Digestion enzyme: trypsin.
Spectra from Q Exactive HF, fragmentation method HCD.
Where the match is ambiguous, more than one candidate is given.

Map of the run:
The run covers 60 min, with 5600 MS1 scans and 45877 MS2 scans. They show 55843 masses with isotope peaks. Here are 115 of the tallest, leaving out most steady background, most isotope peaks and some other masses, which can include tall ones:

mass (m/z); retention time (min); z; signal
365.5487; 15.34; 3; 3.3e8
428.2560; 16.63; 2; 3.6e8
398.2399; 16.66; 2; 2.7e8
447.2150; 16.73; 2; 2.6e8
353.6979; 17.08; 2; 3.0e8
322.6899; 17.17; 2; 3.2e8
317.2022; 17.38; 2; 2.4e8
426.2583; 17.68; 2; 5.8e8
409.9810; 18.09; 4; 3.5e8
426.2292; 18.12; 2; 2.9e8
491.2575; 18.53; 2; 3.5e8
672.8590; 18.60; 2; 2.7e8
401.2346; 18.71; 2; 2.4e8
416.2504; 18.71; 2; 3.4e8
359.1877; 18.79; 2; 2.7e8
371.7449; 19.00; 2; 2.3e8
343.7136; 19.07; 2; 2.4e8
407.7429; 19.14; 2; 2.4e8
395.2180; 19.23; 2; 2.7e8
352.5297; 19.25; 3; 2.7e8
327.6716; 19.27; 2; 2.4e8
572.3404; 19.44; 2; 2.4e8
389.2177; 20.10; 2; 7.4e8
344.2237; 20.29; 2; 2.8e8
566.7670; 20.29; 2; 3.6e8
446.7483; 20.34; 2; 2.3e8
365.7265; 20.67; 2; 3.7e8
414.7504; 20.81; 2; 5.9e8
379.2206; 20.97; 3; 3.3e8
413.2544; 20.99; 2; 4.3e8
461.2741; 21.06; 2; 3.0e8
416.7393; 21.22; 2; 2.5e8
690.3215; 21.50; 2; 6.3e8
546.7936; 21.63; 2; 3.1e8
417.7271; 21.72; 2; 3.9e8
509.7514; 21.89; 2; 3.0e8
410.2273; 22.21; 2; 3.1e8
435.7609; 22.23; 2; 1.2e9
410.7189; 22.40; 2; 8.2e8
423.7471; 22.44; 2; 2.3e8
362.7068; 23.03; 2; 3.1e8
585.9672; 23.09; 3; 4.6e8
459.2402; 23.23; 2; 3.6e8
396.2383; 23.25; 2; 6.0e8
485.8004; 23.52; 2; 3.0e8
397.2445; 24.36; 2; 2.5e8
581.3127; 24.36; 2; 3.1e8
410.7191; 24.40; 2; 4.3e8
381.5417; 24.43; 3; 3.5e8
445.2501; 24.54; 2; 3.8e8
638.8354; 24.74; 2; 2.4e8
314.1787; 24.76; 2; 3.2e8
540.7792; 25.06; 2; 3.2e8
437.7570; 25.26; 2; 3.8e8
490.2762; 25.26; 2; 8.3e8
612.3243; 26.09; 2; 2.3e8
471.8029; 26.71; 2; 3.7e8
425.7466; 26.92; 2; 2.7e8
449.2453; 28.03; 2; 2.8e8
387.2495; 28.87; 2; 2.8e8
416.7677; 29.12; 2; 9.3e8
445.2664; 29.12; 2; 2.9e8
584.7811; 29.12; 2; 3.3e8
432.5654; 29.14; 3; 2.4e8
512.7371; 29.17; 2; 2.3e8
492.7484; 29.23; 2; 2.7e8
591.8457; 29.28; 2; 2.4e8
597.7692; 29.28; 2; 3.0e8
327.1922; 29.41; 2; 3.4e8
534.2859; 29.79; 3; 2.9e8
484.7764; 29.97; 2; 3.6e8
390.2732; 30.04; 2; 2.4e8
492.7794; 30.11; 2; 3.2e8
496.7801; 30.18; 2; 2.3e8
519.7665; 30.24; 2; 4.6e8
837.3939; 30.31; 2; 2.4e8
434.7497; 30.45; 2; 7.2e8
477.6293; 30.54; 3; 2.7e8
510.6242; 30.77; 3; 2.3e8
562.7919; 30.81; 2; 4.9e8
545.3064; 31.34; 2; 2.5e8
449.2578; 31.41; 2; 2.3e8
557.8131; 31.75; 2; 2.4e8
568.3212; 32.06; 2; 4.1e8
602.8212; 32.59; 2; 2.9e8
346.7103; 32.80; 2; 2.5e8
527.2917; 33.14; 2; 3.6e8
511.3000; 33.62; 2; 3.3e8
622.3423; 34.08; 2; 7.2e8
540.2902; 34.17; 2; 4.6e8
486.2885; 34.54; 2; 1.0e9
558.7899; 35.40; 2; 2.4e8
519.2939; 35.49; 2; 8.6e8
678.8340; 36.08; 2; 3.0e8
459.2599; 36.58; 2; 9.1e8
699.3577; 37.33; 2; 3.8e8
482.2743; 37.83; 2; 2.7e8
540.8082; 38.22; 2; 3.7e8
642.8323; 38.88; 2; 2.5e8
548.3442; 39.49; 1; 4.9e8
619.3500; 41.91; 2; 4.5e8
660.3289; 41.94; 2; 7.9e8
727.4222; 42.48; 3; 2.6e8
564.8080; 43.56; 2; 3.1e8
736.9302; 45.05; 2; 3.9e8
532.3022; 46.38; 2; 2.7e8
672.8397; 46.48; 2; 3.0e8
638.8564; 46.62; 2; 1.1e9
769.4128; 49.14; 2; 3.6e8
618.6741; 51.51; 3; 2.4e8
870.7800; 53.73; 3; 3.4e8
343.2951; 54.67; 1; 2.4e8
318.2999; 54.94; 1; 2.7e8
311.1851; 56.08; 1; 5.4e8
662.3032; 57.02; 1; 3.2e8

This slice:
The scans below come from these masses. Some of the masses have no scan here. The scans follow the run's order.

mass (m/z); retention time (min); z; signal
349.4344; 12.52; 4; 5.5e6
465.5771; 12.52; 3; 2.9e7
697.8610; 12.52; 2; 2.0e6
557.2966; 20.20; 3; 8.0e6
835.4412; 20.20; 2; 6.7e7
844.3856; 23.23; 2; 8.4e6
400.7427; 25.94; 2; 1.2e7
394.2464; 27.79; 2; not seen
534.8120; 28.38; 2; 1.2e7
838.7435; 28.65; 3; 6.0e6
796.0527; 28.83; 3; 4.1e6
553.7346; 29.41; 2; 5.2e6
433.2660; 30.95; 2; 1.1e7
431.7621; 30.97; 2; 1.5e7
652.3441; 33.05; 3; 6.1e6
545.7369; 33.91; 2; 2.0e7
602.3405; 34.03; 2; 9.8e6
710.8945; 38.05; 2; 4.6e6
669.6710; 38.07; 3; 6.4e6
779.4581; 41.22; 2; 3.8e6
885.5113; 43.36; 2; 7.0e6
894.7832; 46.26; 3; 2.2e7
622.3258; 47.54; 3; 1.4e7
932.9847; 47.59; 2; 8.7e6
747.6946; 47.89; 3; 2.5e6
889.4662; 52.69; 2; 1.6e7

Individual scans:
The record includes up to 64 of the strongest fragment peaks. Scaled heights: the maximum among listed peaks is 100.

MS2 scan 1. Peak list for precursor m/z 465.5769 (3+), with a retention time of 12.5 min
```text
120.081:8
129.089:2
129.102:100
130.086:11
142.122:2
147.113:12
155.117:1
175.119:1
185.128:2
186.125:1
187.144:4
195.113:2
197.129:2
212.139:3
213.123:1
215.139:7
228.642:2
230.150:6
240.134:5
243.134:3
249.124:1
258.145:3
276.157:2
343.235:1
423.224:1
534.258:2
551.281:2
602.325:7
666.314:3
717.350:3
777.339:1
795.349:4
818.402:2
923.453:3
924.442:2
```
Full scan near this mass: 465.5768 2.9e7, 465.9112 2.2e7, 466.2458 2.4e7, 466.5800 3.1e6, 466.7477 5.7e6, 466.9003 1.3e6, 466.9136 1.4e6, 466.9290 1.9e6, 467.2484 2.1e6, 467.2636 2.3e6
Peaks accounted for: y1 +K = 147.113, y2 +E = 276.157, y3 +F = 423.224, y4 +Q = 551.281, y5 +D = 666.314, y6 +E = 795.349, y7 +K = 923.453, b2 +TK = 230.150, b3 +L = 343.235, y1-H2O = 129.102, y1-NH3 = 130.086, y2-H2O = 258.145, y4-NH3 = 534.258, y6-H2O = 777.339, b2-H2O = 212.139, b2-NH3 = 213.123, immonium F = 120.081
Leading candidate: TKLEKEDQFEK
Match probability: 0.99

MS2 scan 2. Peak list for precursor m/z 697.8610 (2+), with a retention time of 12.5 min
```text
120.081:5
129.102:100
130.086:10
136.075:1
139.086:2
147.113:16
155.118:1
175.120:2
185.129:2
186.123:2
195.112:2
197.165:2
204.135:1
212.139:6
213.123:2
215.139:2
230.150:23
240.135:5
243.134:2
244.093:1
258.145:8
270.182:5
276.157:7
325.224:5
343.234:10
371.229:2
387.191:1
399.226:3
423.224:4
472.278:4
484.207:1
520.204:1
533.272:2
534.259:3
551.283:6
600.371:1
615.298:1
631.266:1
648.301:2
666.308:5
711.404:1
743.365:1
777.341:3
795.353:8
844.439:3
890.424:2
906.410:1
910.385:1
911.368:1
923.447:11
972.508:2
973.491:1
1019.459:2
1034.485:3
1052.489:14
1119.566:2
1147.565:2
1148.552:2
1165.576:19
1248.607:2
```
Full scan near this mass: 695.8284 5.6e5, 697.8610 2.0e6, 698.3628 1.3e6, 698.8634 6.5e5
Same neutral mass as scan 1, in a different charge state and at about the same time. The peaks in common include that scan's b3, y1, y2, y3, y4, y5, y6 and y7.
Peaks accounted for: y1 +K = 147.113, y2 +E = 276.157, y3 +F = 423.224, y4 +Q = 551.283, y5 +D = 666.308, y6 +E = 795.353, y7 +K = 923.447, y8 +E = 1052.489, y9 +L = 1165.576, b2 +TK = 230.150, b3 +L = 343.234, b4 +E = 472.278, b5 +K = 600.371, b7 +ED = 844.439, b8 +Q = 972.508, b9 +F = 1119.566, b10 +E = 1248.607, y1-H2O = 129.102, y1-NH3 = 130.086, y2-H2O = 258.145, y4-H2O = 533.272, y4-NH3 = 534.259, y5-H2O = 648.301, y6-H2O = 777.341, y8-H2O = 1034.485, y9-H2O = 1147.565, y9-NH3 = 1148.552, b2-H2O = 212.139, b2-NH3 = 213.123, b3-H2O = 325.224, b6-H2O = 711.404, internal LE-CO = 215.139, internal LE = 243.134, internal DQ = 244.093, internal KLE = 371.229, internal EDQF = 520.204, immonium F = 120.081
Leading candidate: TKLEKEDQFEK
Match probability: 0.99

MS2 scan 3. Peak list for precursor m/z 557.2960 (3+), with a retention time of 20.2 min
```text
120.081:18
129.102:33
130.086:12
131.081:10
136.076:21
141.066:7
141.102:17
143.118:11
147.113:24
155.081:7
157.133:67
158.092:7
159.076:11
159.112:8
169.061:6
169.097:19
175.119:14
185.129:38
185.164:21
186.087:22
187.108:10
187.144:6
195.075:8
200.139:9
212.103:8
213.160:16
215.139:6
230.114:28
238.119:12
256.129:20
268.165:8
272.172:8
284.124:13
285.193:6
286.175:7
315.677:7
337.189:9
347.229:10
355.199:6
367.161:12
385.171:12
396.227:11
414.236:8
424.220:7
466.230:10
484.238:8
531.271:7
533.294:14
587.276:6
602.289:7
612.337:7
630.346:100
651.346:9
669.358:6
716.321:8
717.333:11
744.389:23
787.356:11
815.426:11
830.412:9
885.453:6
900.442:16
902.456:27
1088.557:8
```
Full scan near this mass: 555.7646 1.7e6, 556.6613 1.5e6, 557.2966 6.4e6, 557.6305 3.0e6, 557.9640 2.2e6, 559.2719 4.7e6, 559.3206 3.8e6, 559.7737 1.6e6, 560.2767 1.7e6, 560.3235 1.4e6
Peaks accounted for: y1 +K = 147.113, y3 +TV = 347.229, y5 +GE = 533.294, y6 +P = 630.346, y6++ = 315.677, y7 +N = 744.389, y8 +A = 815.426, y9 +S = 902.456, y11 +SV = 1088.557, b2 +AL = 185.129, b3 +T = 286.175, b4 +Q = 414.236, b7 +PAS = 669.358, y1-H2O = 129.102, y1-NH3 = 130.086, y6-H2O = 612.337, b3-H2O = 268.165, b4-H2O = 396.227, b7-H2O = 651.346, a2 = 157.133, internal AS-CO = 131.081, internal AS-H2O = 141.066, internal PA-CO = 141.102, internal PG = 155.081, internal AN-CO = 158.092, internal AS = 159.076, internal SV-CO = 159.112, internal PA = 169.097, internal AN = 186.087, internal SV = 187.108, internal LT-CO = 187.144, internal NP = 212.103, internal LT = 215.139, internal TQ = 230.114, internal PAS-H2O = 238.119, internal PAS = 256.129, internal PGE = 284.124, internal PASV = 355.199, internal PGET = 385.171, internal PGETV = 484.238
Leading candidate: ALTQPASVSANPGETVK
Match probability: 0.99

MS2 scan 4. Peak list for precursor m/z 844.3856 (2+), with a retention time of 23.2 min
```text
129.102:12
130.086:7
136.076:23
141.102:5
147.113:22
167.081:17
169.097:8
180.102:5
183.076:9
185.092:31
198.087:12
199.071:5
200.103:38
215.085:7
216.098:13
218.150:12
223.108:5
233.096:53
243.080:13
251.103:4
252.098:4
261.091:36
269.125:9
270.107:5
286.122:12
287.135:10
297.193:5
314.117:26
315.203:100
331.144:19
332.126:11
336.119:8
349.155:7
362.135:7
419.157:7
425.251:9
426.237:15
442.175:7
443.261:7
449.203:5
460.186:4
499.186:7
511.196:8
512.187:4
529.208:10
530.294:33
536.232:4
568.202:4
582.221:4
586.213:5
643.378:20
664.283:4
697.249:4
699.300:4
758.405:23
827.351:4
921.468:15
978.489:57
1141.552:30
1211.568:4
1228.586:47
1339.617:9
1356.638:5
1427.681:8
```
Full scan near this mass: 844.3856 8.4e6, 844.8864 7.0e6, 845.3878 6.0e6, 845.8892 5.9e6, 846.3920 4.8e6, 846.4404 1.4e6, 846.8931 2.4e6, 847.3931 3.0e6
Peaks accounted for: y1 +K = 147.113, y2 +A = 218.150, y3 +P = 315.203, y4 +Q = 443.261, y5 +S = 530.294, y6 +I = 643.378, y7 +D = 758.405, y8 +Y = 921.468, y9 +G = 978.489, y10 +Y = 1141.552, y11 +S = 1228.586, y12 +Q = 1356.638, y13 +A = 1427.681, b2 +EM = 261.091, b3 +A = 332.126, b4 +Q = 460.186, y1-H2O = 129.102, y1-NH3 = 130.086, y3-H2O = 297.193, y4-H2O = 425.251, y4-NH3 = 426.237, y11-NH3 = 1211.568, y12-NH3 = 1339.617, b2-H2O = 243.080, b3-H2O = 314.117, b4-H2O = 442.175, b5-H2O = 529.208, a2 = 233.096, internal PA-CO = 141.102, internal PA = 169.097, internal QS-H2O = 198.087, internal AQ = 200.103, internal QS = 216.098, internal SY-CO = 223.108, internal SY = 251.103, internal AQS-H2O = 269.125, internal AQS = 287.135, internal MAQ = 331.144, internal GYD = 336.119, internal GYDI = 449.203, internal YGYD = 499.186, immonium Y = 136.076
Leading candidate: EMAQSYGYDISQPAK
Match probability: 0.99

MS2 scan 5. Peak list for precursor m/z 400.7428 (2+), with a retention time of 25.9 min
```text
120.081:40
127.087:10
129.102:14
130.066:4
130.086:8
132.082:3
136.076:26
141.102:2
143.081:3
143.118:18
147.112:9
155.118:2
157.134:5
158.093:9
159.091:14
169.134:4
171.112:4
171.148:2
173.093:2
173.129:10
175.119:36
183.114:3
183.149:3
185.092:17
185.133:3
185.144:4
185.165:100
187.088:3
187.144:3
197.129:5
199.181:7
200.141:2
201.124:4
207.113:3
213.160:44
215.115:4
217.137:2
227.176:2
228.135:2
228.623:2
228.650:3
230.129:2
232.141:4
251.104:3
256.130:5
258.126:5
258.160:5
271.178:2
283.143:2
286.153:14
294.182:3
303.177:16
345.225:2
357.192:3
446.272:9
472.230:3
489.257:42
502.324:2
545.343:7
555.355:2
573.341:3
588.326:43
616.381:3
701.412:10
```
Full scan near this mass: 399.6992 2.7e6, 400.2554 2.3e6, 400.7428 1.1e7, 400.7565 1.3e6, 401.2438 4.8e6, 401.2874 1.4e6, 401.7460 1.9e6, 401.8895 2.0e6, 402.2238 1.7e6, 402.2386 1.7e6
Peaks accounted for: y1 +R = 175.119, y2 +G = 232.141, y3 +A = 303.177, y4 +W = 489.257, y5 +V = 588.326, y6 +L = 701.412, b2 +VL = 213.160, y1-NH3 = 158.093, y2-NH3 = 215.115, y3-NH3 = 286.153, y4-NH3 = 472.230, a2 = 185.165, internal WA-CO = 230.129, internal WA = 258.126, internal VWA = 357.192, immonium W = 159.091
Leading candidate: VLVWAGR
Match probability: 0.95

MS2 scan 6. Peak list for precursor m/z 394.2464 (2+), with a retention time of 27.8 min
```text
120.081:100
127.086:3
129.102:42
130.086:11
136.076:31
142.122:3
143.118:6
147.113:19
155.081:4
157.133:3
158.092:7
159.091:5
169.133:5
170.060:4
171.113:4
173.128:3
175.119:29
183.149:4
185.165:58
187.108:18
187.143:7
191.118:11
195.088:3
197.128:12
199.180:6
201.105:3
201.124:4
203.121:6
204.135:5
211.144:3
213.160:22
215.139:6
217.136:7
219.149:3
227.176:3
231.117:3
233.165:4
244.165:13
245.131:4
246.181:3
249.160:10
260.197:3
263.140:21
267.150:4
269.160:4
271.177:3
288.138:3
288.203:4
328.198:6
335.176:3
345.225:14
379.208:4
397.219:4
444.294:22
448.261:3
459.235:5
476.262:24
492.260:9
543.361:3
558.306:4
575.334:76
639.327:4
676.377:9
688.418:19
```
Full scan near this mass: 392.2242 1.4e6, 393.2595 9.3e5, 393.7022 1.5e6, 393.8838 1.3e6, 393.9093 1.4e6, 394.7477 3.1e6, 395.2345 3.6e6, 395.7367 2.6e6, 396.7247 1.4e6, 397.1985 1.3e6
Peaks accounted for: y1 +R = 175.119, y2 +L = 288.203, y3 +G = 345.225, y4 +V = 444.294, y5 +M = 575.334, y6 +L = 688.418, b2 +VL = 213.160, y1-NH3 = 158.092, y2-NH3 = 271.177, y3-NH3 = 328.198, y5-NH3 = 558.306, a2 = 185.165, internal MVG = 288.138
Leading candidate: VLMVGLR
Match probability: 0.98

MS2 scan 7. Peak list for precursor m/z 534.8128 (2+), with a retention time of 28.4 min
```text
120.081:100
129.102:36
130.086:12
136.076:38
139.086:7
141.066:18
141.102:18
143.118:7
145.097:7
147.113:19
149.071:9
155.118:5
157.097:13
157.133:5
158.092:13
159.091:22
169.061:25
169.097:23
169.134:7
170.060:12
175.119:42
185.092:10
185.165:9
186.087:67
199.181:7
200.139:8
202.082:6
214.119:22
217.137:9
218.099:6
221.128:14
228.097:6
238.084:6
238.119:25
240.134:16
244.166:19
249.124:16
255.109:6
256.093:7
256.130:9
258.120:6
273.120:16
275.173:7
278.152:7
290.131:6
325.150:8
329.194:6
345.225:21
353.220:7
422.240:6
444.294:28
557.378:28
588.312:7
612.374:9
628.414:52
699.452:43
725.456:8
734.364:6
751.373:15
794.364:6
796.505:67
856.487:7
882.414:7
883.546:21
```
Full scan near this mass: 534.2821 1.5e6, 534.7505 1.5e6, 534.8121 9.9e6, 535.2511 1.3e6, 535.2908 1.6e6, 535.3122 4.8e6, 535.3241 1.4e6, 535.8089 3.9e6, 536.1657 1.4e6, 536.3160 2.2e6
Peaks accounted for: y1 +R = 175.119, y3 +GL = 345.225, y4 +V = 444.294, y5 +L = 557.378, y6 +A = 628.414, y7 +A = 699.452, y8 +P = 796.505, b2 +AN = 186.087, b3 +S = 273.120, b2-NH3 = 169.061, b3-H2O = 255.109, b3-NH3 = 256.093, a2 = 158.092, internal SPA-H2O = 238.119, internal PAA = 240.134, internal SPA = 256.130, internal PAAL = 353.220
Leading candidate: ANSPAALVGLR
Match probability: 0.99

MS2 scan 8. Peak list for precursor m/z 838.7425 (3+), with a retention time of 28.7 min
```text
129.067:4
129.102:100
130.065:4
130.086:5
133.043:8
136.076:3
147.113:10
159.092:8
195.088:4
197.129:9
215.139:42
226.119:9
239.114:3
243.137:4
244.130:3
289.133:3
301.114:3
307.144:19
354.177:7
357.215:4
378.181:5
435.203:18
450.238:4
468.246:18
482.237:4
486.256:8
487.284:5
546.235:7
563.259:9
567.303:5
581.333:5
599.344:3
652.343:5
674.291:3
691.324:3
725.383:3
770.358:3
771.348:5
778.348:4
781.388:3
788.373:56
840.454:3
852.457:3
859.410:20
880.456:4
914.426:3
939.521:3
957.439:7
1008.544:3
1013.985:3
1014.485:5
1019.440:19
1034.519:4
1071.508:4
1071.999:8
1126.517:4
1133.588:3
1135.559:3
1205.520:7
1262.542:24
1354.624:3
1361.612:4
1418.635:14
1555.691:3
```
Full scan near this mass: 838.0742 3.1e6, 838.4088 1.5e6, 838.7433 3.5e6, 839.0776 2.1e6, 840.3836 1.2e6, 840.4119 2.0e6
Peaks accounted for: y1 +K = 147.113, y2 +C(cam) = 307.144, y3 +A = 378.181, y4 +G = 435.203, y5 +Q = 563.259, y6 +Q = 691.324, y7 +P = 788.373, y8 +A = 859.410, y9 +C(cam) = 1019.440, y10 +W = 1205.520, y11 +G = 1262.542, y12 +V = 1361.612, y13 +G = 1418.635, y14 +H = 1555.691, y14++ = 778.348, y18++ = 957.439, y19++ +I = 1013.985, b2 +EI = 243.137, b4 +KD = 486.256, b5 +I = 599.344, y1-H2O = 129.102, y1-NH3 = 130.086, y2-H2O = 289.133, y5-NH3 = 546.235, y6-NH3 = 674.291, y7-NH3 = 771.348, b4-H2O = 468.246, b5-H2O = 581.333, b7-H2O = 725.383, b9-H2O = 939.521, b11-H2O = 1133.588, b11-H2O++ = 567.303, a2 = 215.139, internal GA = 129.067, internal HG = 195.088, internal PQ = 226.119, internal TH = 239.114, internal KD = 244.130, internal PQQ = 354.177, internal IKD = 357.215, internal PQQGA = 482.237, immonium C(cam) = 133.043, immonium W = 159.092, y19++ M+1 = 1014.485
Leading candidate: EIKDISGLTHGVGWC(cam)APQQGAC(cam)K selected as M+2
Match probability: 0.98

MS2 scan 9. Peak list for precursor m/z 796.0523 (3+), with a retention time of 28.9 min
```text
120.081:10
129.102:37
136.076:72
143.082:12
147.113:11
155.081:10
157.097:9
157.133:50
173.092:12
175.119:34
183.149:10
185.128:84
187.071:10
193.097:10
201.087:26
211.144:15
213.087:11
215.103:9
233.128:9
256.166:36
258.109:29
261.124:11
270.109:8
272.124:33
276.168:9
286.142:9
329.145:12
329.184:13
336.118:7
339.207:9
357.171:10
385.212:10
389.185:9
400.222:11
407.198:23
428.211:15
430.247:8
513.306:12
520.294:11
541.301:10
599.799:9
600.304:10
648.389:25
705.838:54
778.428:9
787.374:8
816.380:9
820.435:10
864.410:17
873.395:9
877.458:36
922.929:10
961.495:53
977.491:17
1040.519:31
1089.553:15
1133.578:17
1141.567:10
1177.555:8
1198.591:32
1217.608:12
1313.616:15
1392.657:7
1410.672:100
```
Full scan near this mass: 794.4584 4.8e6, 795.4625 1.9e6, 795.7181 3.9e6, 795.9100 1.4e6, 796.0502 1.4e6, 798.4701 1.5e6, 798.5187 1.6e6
Peaks accounted for: no assignments
Leading candidate: no peptide assigned

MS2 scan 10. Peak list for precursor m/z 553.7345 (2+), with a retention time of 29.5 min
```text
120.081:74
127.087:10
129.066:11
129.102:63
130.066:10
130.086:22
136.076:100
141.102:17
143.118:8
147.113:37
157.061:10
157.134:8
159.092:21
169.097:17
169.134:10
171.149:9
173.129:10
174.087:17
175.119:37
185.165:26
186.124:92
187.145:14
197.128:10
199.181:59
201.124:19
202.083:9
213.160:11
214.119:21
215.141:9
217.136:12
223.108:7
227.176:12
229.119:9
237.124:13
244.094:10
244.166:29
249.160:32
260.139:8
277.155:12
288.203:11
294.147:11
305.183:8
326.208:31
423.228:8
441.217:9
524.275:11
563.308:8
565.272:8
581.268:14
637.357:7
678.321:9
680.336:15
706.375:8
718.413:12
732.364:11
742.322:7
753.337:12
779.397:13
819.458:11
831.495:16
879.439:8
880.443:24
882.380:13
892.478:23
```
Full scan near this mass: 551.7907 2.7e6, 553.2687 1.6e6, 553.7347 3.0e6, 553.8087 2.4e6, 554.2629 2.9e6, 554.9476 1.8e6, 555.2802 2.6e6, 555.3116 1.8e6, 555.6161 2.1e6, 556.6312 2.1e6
Peaks accounted for: y1 +K = 147.113, y2 +M(ox) = 294.147, y3 +F = 441.217, y5 +DW = 742.322, b2 +NS = 202.083, y1-H2O = 129.102, y1-NH3 = 130.086, y5-CH4SO = 678.321, a2 = 174.087, immonium F = 120.081, immonium Y = 136.076, immonium W = 159.092
Leading candidate: NSYDWFM(ox)K
Match probability: 0.98

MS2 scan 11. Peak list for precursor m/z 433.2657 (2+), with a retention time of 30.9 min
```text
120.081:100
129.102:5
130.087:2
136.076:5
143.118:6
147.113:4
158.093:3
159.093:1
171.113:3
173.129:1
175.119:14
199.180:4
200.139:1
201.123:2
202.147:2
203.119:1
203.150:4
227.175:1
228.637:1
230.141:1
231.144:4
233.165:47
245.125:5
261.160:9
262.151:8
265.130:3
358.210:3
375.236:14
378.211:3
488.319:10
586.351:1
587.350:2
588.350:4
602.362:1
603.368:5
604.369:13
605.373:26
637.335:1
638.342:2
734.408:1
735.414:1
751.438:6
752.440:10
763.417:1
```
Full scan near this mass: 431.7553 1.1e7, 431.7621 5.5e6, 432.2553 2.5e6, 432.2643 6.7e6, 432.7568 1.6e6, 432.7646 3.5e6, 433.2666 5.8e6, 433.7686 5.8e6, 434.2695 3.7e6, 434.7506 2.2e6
Peaks accounted for: y1 +R = 175.119, y2 +S = 262.151, y3 +I = 375.236, y4 +I = 488.319, y5 +N = 602.362, b2 +LF = 261.160, y1-NH3 = 158.093, y2-NH3 = 245.125, y3-NH3 = 358.210, a2 = 233.165, internal IS-CO = 173.129, internal II-CO = 199.180, internal IS = 201.123, internal II = 227.175, immonium F = 120.081, y5 M+1 = 603.368, y5 M+2 = 604.369, y5 M+3 = 605.373
Leading candidate: LFNIISR selected as M+3
Match probability: 0.95

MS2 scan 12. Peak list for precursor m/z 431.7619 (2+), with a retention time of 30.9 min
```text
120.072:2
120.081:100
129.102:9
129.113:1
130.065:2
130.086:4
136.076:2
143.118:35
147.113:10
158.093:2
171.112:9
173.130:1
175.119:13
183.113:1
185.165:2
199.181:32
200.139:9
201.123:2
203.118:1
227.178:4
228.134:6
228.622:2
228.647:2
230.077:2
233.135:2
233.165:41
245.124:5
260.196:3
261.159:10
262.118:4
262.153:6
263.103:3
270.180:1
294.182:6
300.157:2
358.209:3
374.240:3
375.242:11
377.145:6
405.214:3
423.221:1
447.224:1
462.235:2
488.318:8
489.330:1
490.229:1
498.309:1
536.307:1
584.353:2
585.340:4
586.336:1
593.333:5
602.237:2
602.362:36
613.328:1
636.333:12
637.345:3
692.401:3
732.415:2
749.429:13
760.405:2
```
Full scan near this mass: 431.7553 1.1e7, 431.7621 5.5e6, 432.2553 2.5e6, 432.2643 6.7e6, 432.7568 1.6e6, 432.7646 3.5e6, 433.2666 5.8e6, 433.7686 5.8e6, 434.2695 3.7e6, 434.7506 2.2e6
Peaks accounted for: y1 +R = 175.119, y2 +S = 262.153, y4 +II = 488.318, y5 +N = 602.362, y6 +F = 749.429, b2 +LF = 261.159, y1-NH3 = 158.093, y2-NH3 = 245.124, y3-NH3 = 358.209, y5-NH3 = 585.340, a2 = 233.165, internal IS-CO = 173.130, internal IS-H2O = 183.113, internal NI-CO = 200.139, internal IS = 201.123, internal NI = 228.134, internal FN = 262.118, immonium F = 120.081, immonium R = 129.113
Leading candidate: LFNIISR
Match probability: 0.95

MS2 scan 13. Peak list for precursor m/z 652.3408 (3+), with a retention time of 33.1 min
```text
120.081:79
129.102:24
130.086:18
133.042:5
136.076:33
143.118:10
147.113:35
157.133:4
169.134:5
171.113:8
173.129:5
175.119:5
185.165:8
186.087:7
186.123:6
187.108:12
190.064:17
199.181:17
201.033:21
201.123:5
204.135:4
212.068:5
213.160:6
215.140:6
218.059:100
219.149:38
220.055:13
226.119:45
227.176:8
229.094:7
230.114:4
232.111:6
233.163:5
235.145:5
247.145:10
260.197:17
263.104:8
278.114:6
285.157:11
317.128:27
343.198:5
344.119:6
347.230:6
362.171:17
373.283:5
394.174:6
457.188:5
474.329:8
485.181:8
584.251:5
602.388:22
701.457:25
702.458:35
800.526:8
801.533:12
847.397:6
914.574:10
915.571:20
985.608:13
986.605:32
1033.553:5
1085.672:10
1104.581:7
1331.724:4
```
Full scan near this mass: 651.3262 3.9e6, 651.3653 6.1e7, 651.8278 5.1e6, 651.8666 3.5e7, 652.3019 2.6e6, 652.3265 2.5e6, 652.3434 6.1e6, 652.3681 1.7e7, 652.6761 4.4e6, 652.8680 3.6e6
Peaks accounted for: y1 +K = 147.113, y2 +I = 260.197, y3 +S = 347.230, y9 = 1033.553, y10 +A = 1104.581, y13 +GGI = 1331.724, b2 +VF = 247.145, b3 +D = 362.171, y1-H2O = 129.102, y1-NH3 = 130.086, a2 = 219.149, internal YGG = 278.114, immonium F = 120.081, immonium Y = 136.076
Leading candidate: VFDVYGGIANKDITDSIK
Match probability: 0.90

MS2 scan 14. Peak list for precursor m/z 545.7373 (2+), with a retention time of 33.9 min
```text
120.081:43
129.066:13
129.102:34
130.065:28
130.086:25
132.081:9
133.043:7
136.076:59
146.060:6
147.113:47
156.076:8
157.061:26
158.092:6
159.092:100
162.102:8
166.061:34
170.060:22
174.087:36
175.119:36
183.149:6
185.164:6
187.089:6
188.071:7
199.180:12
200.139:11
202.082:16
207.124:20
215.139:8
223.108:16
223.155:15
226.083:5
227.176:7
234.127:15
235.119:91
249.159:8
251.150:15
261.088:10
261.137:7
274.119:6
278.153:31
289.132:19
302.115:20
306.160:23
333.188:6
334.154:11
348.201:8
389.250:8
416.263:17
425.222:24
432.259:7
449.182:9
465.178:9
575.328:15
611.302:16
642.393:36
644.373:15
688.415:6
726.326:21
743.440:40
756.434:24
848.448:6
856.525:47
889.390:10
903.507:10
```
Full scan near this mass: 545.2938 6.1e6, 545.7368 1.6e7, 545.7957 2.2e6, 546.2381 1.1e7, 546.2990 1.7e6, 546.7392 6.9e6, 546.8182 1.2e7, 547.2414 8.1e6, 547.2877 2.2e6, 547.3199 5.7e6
Against scan 10, the neutral mass is about 15.99 Da lighter. Recurring here: that scan's b2 and y1. Shifted by that mass: scan 10's y2 to 278.153, y3 to 425.222, y5 to 726.326.
Peaks accounted for: y1 +K = 147.113, y2 +M = 278.153, y3 +F = 425.222, y4 +W = 611.302, y5 +D = 726.326, y6 +Y = 889.390, b2 +NS = 202.082, y1-H2O = 129.102, y1-NH3 = 130.086, a2 = 174.087, internal DWF = 449.182, internal YDW = 465.178, immonium F = 120.081, immonium Y = 136.076, immonium W = 159.092
Leading candidate: NSYDWFMK
Match probability: 0.99

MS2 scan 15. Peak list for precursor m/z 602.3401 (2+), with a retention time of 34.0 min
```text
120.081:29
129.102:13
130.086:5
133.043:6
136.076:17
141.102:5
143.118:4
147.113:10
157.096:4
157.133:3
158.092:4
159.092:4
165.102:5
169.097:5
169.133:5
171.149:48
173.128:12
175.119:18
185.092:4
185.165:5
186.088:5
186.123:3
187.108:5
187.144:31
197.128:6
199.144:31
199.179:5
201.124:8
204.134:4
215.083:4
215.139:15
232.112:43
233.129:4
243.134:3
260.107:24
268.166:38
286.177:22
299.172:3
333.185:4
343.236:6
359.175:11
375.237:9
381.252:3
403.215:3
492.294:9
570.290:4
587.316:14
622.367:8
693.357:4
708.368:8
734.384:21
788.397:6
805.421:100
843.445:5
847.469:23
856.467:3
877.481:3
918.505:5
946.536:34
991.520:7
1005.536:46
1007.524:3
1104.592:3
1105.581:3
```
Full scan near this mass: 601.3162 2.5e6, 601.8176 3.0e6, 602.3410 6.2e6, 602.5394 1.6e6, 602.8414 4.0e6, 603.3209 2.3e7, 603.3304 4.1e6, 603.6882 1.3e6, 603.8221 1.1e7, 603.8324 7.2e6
Peaks accounted for: y1 +R = 175.119, y4 +GLF = 492.294, y6 +SE = 708.368, y7 +P = 805.421, y7++ = 403.215, y8 +I = 918.505, y9 +S = 1005.536, b2 +VV = 199.144, b3 +S = 286.177, y1-NH3 = 158.092, y7-NH3 = 788.397, b3-H2O = 268.166, b4-H2O = 381.252, a2 = 171.149, internal PS-CO = 157.096, internal VS-H2O = 169.097, internal SI-CO = 173.128, internal PS = 185.092, internal VS = 187.108, internal SI = 201.124, immonium F = 120.081
Leading candidate: VVSIPSEGLFR
Match probability: 0.99
Probably co-isolated: C(cam)VVIFPDSIR/2 at m/z 603.32, with b2 = 260.107, b3 = 359.175, y3 = 375.237, y5 = 587.316, y6 = 734.384, y7 = 847.469, y8 = 946.536

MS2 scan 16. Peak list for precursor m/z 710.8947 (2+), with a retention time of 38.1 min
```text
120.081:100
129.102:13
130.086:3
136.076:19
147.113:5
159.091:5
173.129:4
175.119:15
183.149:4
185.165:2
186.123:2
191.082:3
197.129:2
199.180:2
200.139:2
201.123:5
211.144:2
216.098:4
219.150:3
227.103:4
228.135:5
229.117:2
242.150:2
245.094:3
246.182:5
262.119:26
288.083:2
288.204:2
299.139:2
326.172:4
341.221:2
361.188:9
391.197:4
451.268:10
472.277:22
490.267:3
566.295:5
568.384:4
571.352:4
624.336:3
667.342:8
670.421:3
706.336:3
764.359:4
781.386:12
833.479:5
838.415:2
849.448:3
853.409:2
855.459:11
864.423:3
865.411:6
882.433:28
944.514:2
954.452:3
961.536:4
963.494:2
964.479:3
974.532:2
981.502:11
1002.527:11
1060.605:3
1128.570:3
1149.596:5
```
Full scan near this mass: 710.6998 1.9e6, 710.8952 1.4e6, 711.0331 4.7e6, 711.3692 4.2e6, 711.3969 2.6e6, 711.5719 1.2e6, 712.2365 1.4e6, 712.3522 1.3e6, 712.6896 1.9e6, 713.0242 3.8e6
Peaks accounted for: y1 +K = 147.113, y2 +V = 246.182, y4 +PE = 472.277, y5 +V = 571.352, y6 +V = 670.421, y7 +Y = 833.479, y8 +Q = 961.536, y9 +V = 1060.605, b2 +FN = 262.119, b3 +V = 361.188, y1-H2O = 129.102, y1-NH3 = 130.086, y8-NH3 = 944.514, b2-NH3 = 245.094, internal VP = 197.129, internal VQ-CO = 200.139, internal EV-CO = 201.123, internal PE = 227.103, internal VQ = 228.135, internal EV = 229.117, internal VPE = 326.172, internal VQY = 391.197, internal VVQY = 490.267, immonium F = 120.081, immonium Y = 136.076
Leading candidate: FNVVQYVVPEVK
Match probability: 0.99

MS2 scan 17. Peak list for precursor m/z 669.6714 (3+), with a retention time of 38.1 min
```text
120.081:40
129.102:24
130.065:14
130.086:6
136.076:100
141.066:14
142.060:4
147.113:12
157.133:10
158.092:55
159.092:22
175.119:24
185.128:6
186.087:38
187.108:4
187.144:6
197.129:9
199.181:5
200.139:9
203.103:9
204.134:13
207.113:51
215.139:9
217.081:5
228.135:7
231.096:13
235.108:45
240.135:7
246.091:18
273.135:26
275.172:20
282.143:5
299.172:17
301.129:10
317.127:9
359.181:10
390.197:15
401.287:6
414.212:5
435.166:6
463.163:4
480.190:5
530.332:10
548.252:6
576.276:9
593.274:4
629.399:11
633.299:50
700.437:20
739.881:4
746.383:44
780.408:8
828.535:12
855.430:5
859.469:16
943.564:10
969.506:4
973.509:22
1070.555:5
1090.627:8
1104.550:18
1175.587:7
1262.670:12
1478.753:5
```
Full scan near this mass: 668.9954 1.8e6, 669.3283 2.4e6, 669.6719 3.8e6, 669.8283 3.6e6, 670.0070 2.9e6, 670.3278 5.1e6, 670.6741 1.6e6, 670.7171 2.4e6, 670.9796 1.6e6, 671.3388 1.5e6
Peaks accounted for: y1 +R = 175.119, y3 +II = 401.287, y4 +E = 530.332, y5 +V = 629.399, y6 +A = 700.437, y7 +K = 828.535, y8 +D = 943.564, y9 +F = 1090.627, y11 +GD = 1262.670, y13 +SE = 1478.753, y13++ = 739.881, b2 +NA = 186.087, b3 +L = 299.172, b3-NH3 = 282.143, a2 = 158.092, immonium F = 120.081
Leading candidate: NALTESEGDFDKAVEIIR
Match probability: 0.99

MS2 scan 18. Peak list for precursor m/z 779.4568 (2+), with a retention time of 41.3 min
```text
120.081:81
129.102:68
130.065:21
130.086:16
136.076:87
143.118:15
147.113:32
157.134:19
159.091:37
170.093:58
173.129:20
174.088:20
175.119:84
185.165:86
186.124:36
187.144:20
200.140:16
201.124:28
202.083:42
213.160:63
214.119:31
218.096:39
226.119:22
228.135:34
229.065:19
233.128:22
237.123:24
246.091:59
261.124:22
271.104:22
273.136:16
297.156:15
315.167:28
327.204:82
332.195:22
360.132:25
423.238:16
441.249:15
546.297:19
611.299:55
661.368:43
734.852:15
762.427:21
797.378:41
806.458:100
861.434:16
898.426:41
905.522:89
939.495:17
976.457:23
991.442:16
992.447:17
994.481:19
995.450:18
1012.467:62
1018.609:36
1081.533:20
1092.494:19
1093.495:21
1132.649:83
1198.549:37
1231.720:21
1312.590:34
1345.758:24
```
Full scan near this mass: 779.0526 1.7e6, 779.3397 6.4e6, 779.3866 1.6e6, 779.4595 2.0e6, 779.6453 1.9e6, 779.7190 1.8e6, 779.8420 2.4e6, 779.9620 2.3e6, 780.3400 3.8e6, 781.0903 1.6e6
Peaks accounted for: y1 +R = 175.119, y7 = 806.458, y8 +V = 905.522, y9 +L = 1018.609, y10 +N = 1132.649, y11 +V = 1231.720, y12 +N = 1345.758, b2 +VI = 213.160, b3 +N = 327.204, a2 = 185.165, internal INVN = 441.249, immonium F = 120.081
Leading candidate: VINVNLVGTFNVIR
Match probability: 0.99
Probably co-isolated: NMNWNTWGMFTR/2 at m/z 779.34, with b2 = 246.091, b3 = 360.132, y3 = 423.238, y5 = 611.299, y6 = 797.378, y7 = 898.426, y8 = 1012.467, y9 = 1198.549, y10 = 1312.590

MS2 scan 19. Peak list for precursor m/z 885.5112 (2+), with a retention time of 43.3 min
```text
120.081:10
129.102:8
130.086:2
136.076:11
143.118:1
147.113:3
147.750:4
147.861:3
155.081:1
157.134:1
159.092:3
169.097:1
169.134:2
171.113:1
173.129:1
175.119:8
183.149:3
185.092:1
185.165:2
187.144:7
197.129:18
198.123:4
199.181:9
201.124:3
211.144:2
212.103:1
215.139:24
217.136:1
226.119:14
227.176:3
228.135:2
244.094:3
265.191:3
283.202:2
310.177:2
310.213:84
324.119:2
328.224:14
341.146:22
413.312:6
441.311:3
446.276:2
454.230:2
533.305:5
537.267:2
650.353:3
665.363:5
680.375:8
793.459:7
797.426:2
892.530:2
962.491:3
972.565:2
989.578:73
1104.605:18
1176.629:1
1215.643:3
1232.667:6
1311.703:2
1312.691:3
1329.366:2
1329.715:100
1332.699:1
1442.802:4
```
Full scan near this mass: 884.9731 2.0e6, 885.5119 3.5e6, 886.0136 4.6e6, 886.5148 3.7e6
Peaks accounted for: y1 +R = 175.119, y4 +GTL = 446.276, y5 +S = 533.305, y6 +F = 680.375, y7 +L = 793.459, y8 +V = 892.530, y9 +P = 989.578, y10 +D = 1104.605, y11 +Q = 1232.667, y12 +P = 1329.715, y12++ = 665.363, y13 +I = 1442.802, b2 +LT = 215.139, b3 +I = 328.224, b4 +I = 441.311, y11-NH3 = 1215.643, y12-H2O = 1311.703, y12-NH3 = 1312.691, b2-H2O = 197.129, b3-H2O = 310.213, a2 = 187.144, a4 = 413.312, internal IP-CO = 183.149, internal PQ-CO = 198.123, internal II-CO = 199.181, internal IP = 211.144, internal PQ = 226.119, internal II = 227.176, internal QD = 244.094, internal PQD = 341.146, internal IPQD = 454.230, internal PQDPV = 537.267, internal PQDPVL = 650.353, immonium F = 120.081
Leading candidate: LTIIPQDPVLFSGTLR
Match probability: 0.99

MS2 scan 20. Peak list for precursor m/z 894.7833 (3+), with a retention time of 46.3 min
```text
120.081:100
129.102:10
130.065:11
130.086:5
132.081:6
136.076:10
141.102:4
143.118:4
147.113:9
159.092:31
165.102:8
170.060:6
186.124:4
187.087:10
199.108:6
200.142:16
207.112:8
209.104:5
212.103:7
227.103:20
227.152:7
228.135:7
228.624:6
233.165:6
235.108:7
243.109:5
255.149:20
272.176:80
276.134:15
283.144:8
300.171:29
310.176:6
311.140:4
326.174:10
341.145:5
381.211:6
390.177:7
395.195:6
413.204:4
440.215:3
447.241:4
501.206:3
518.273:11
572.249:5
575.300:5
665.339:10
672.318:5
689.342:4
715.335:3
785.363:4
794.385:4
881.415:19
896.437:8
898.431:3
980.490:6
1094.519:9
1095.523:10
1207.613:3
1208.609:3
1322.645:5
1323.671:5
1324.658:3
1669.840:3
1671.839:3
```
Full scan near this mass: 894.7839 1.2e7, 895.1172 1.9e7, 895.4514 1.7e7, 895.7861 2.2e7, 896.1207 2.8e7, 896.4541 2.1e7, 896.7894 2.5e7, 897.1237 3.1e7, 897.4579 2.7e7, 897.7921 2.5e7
Peaks accounted for: y1 +K = 147.113, y2 +Y = 310.176, y3 +A = 381.211, y4 +H = 518.273, y5 +F = 665.339, y6 +E = 794.385, y7 +S = 881.415, y8 +V = 980.490, y9 +N = 1094.519, y10 +I = 1207.613, b2 +WI = 300.171, b3 +F = 447.241, b4 +Q = 575.300, b5 +N = 689.342, y1-H2O = 129.102, y1-NH3 = 130.086, b5-NH3 = 672.318, a2 = 272.176, internal PE-CO = 199.108, internal SF-CO = 207.112, internal HA = 209.104, internal NP = 212.103, internal PE = 227.103, internal LN = 228.135, internal SF = 235.108, internal QN = 243.109, internal FQ = 276.134, internal PEV = 326.174, internal NPE = 341.145, internal FQN = 390.177, internal PEVS = 413.204, internal NPEV = 440.215, internal SEFH = 501.206, immonium F = 120.081, immonium Y = 136.076, immonium W = 159.092, y9 M+1 = 1095.523, y10 M+1 = 1208.609
Leading candidate: WIFQNPEVSFLNINVSEFHAYK
Match probability: 0.99

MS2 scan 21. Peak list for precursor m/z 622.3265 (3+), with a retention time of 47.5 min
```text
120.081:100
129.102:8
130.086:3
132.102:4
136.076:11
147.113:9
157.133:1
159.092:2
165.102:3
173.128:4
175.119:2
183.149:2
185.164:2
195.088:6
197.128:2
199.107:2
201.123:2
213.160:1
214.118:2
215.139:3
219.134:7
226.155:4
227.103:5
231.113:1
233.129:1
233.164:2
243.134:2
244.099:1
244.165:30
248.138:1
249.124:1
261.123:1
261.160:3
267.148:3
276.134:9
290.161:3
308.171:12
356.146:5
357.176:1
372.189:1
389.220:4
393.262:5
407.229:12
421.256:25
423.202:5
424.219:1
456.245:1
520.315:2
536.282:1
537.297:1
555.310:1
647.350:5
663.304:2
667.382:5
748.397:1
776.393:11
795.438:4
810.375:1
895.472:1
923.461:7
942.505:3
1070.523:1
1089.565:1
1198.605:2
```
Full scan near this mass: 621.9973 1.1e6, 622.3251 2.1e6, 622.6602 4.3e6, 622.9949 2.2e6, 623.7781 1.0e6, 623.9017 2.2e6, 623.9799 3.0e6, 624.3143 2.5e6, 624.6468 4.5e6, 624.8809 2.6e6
Peaks accounted for: y1 +K = 147.113, y2 +P = 244.165, y3 +Y = 407.229, y4 +L = 520.315, y5 +F = 667.382, y6 +Q = 795.438, y7 +F = 942.505, y8 +F = 1089.565, b2 +HG = 195.088, b3 +L = 308.171, b4 +I = 421.256, b6 +PE = 647.350, b7 +E = 776.393, b8 +F = 923.461, b9 +F = 1070.523, y1-H2O = 129.102, y1-NH3 = 130.086, y2-H2O = 226.155, y3-H2O = 389.220, b3-H2O = 290.161, a4 = 393.262, a7 = 748.397, a8 = 895.472, internal PE-CO = 199.107, internal PE = 227.103, internal YP-CO = 233.129, internal FL-CO = 233.164, internal FQ-CO = 248.138, internal YP = 261.123, internal FL = 261.160, internal FQ = 276.134, internal PEE = 356.146, internal FFQ = 423.202, internal FQFL = 536.282, immonium F = 120.081, immonium Y = 136.076
Leading candidate: HGLIPEEFFQFLYPK
Match probability: 0.99

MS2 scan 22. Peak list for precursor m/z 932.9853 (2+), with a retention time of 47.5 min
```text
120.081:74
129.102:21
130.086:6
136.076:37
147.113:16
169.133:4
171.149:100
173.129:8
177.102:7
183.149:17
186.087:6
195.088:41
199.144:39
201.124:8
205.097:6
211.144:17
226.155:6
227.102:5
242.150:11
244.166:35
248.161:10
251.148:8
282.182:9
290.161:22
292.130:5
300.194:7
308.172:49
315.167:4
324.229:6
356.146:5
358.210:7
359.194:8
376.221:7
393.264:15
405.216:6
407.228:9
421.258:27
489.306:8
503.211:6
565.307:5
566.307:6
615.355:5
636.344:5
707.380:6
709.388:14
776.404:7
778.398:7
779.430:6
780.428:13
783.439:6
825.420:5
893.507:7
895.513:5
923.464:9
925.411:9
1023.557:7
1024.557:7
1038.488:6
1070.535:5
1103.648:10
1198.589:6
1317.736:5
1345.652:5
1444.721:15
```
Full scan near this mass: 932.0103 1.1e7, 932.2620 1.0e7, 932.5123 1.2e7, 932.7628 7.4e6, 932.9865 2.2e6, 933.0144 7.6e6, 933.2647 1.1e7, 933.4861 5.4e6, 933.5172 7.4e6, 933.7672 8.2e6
The same neutral mass as scan 21, in a different charge state and at about the same time. Recurring here: scan 21's b3, b4, b7, b8, b9, y1, y2 and y3.
Peaks accounted for: y1 +K = 147.113, y2 +P = 244.166, y3 +Y = 407.228, y11 = 1444.721, b2 +HG = 195.088, b3 +L = 308.172, b4 +I = 421.258, b7 +PEE = 776.404, b8 +F = 923.464, b9 +F = 1070.535, b10 +Q = 1198.589, b11 +F = 1345.652, y1-H2O = 129.102, y1-NH3 = 130.086, y2-H2O = 226.155, b3-H2O = 290.161, a4 = 393.264, internal IP-CO = 183.149, internal IP = 211.144, internal PE = 227.102, internal LIP = 324.229, internal PEE = 356.146, internal PEEF = 503.211, immonium F = 120.081, immonium Y = 136.076
Leading candidate: HGLIPEEFFQFLYPK
Match probability: 0.99

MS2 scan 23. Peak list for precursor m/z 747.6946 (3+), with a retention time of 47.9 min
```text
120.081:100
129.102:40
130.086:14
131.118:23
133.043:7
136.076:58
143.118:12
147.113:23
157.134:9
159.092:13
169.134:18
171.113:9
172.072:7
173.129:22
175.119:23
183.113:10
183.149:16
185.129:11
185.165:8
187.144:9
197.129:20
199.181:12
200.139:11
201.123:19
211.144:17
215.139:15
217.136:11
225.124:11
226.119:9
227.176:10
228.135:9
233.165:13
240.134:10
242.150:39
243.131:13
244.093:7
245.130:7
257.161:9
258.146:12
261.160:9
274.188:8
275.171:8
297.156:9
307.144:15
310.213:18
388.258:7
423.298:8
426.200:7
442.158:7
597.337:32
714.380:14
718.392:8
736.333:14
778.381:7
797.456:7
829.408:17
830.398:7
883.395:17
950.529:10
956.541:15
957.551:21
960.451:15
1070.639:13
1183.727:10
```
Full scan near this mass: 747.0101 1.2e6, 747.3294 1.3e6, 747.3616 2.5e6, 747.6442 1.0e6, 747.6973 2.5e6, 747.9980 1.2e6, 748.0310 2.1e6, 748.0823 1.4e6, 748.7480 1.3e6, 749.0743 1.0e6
Peaks accounted for: y1 +K = 147.113, y2 +Q = 275.171, y3 +I = 388.258, y5 +YY = 714.380, y6 +D = 829.408, y7 +M = 960.451, b2 +FP = 245.130, b6 = 736.333, b7 +F = 883.395, y1-H2O = 129.102, y1-NH3 = 130.086, y2-H2O = 257.161, y2-NH3 = 258.146, a2 = 217.136, internal PAQ = 297.156, internal PAQE = 426.200, internal DYY = 442.158, immonium F = 120.081, immonium Y = 136.076
Leading candidate: FPAQEYFIGNLMDYYIQK selected as M+1
Match probability: 0.95
Alternatives: FPAQEYFIGN(deam)LMDYYIQK (prob. 0.05)

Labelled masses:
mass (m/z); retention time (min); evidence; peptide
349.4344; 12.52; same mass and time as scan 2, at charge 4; TKLEKEDQFEK
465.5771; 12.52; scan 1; TKLEKEDQFEK
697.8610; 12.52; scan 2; TKLEKEDQFEK
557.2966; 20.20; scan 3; ALTQPASVSANPGETVK
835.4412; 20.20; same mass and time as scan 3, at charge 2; ALTQPASVSANPGETVK
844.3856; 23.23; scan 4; EMAQSYGYDISQPAK
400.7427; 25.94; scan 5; VLVWAGR
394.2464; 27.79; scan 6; VLMVGLR
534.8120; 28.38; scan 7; ANSPAALVGLR
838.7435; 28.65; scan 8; EIKDISGLTHGVGWC(cam)APQQGAC(cam)K selected as M+2
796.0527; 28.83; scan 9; unknown
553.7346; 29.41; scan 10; NSYDWFM(ox)K
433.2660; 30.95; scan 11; LFNIISR selected as M+3
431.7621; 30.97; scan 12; LFNIISR
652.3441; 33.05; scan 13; VFDVYGGIANKDITDSIK
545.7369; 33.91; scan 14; NSYDWFMK
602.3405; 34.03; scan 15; VVSIPSEGLFR
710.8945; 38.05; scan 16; FNVVQYVVPEVK
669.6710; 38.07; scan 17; NALTESEGDFDKAVEIIR
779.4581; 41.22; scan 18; VINVNLVGTFNVIR
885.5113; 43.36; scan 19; LTIIPQDPVLFSGTLR
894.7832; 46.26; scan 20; WIFQNPEVSFLNINVSEFHAYK
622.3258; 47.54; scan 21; HGLIPEEFFQFLYPK
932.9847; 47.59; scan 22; HGLIPEEFFQFLYPK
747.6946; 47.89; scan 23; FPAQEYFIGNLMDYYIQK selected as M+1
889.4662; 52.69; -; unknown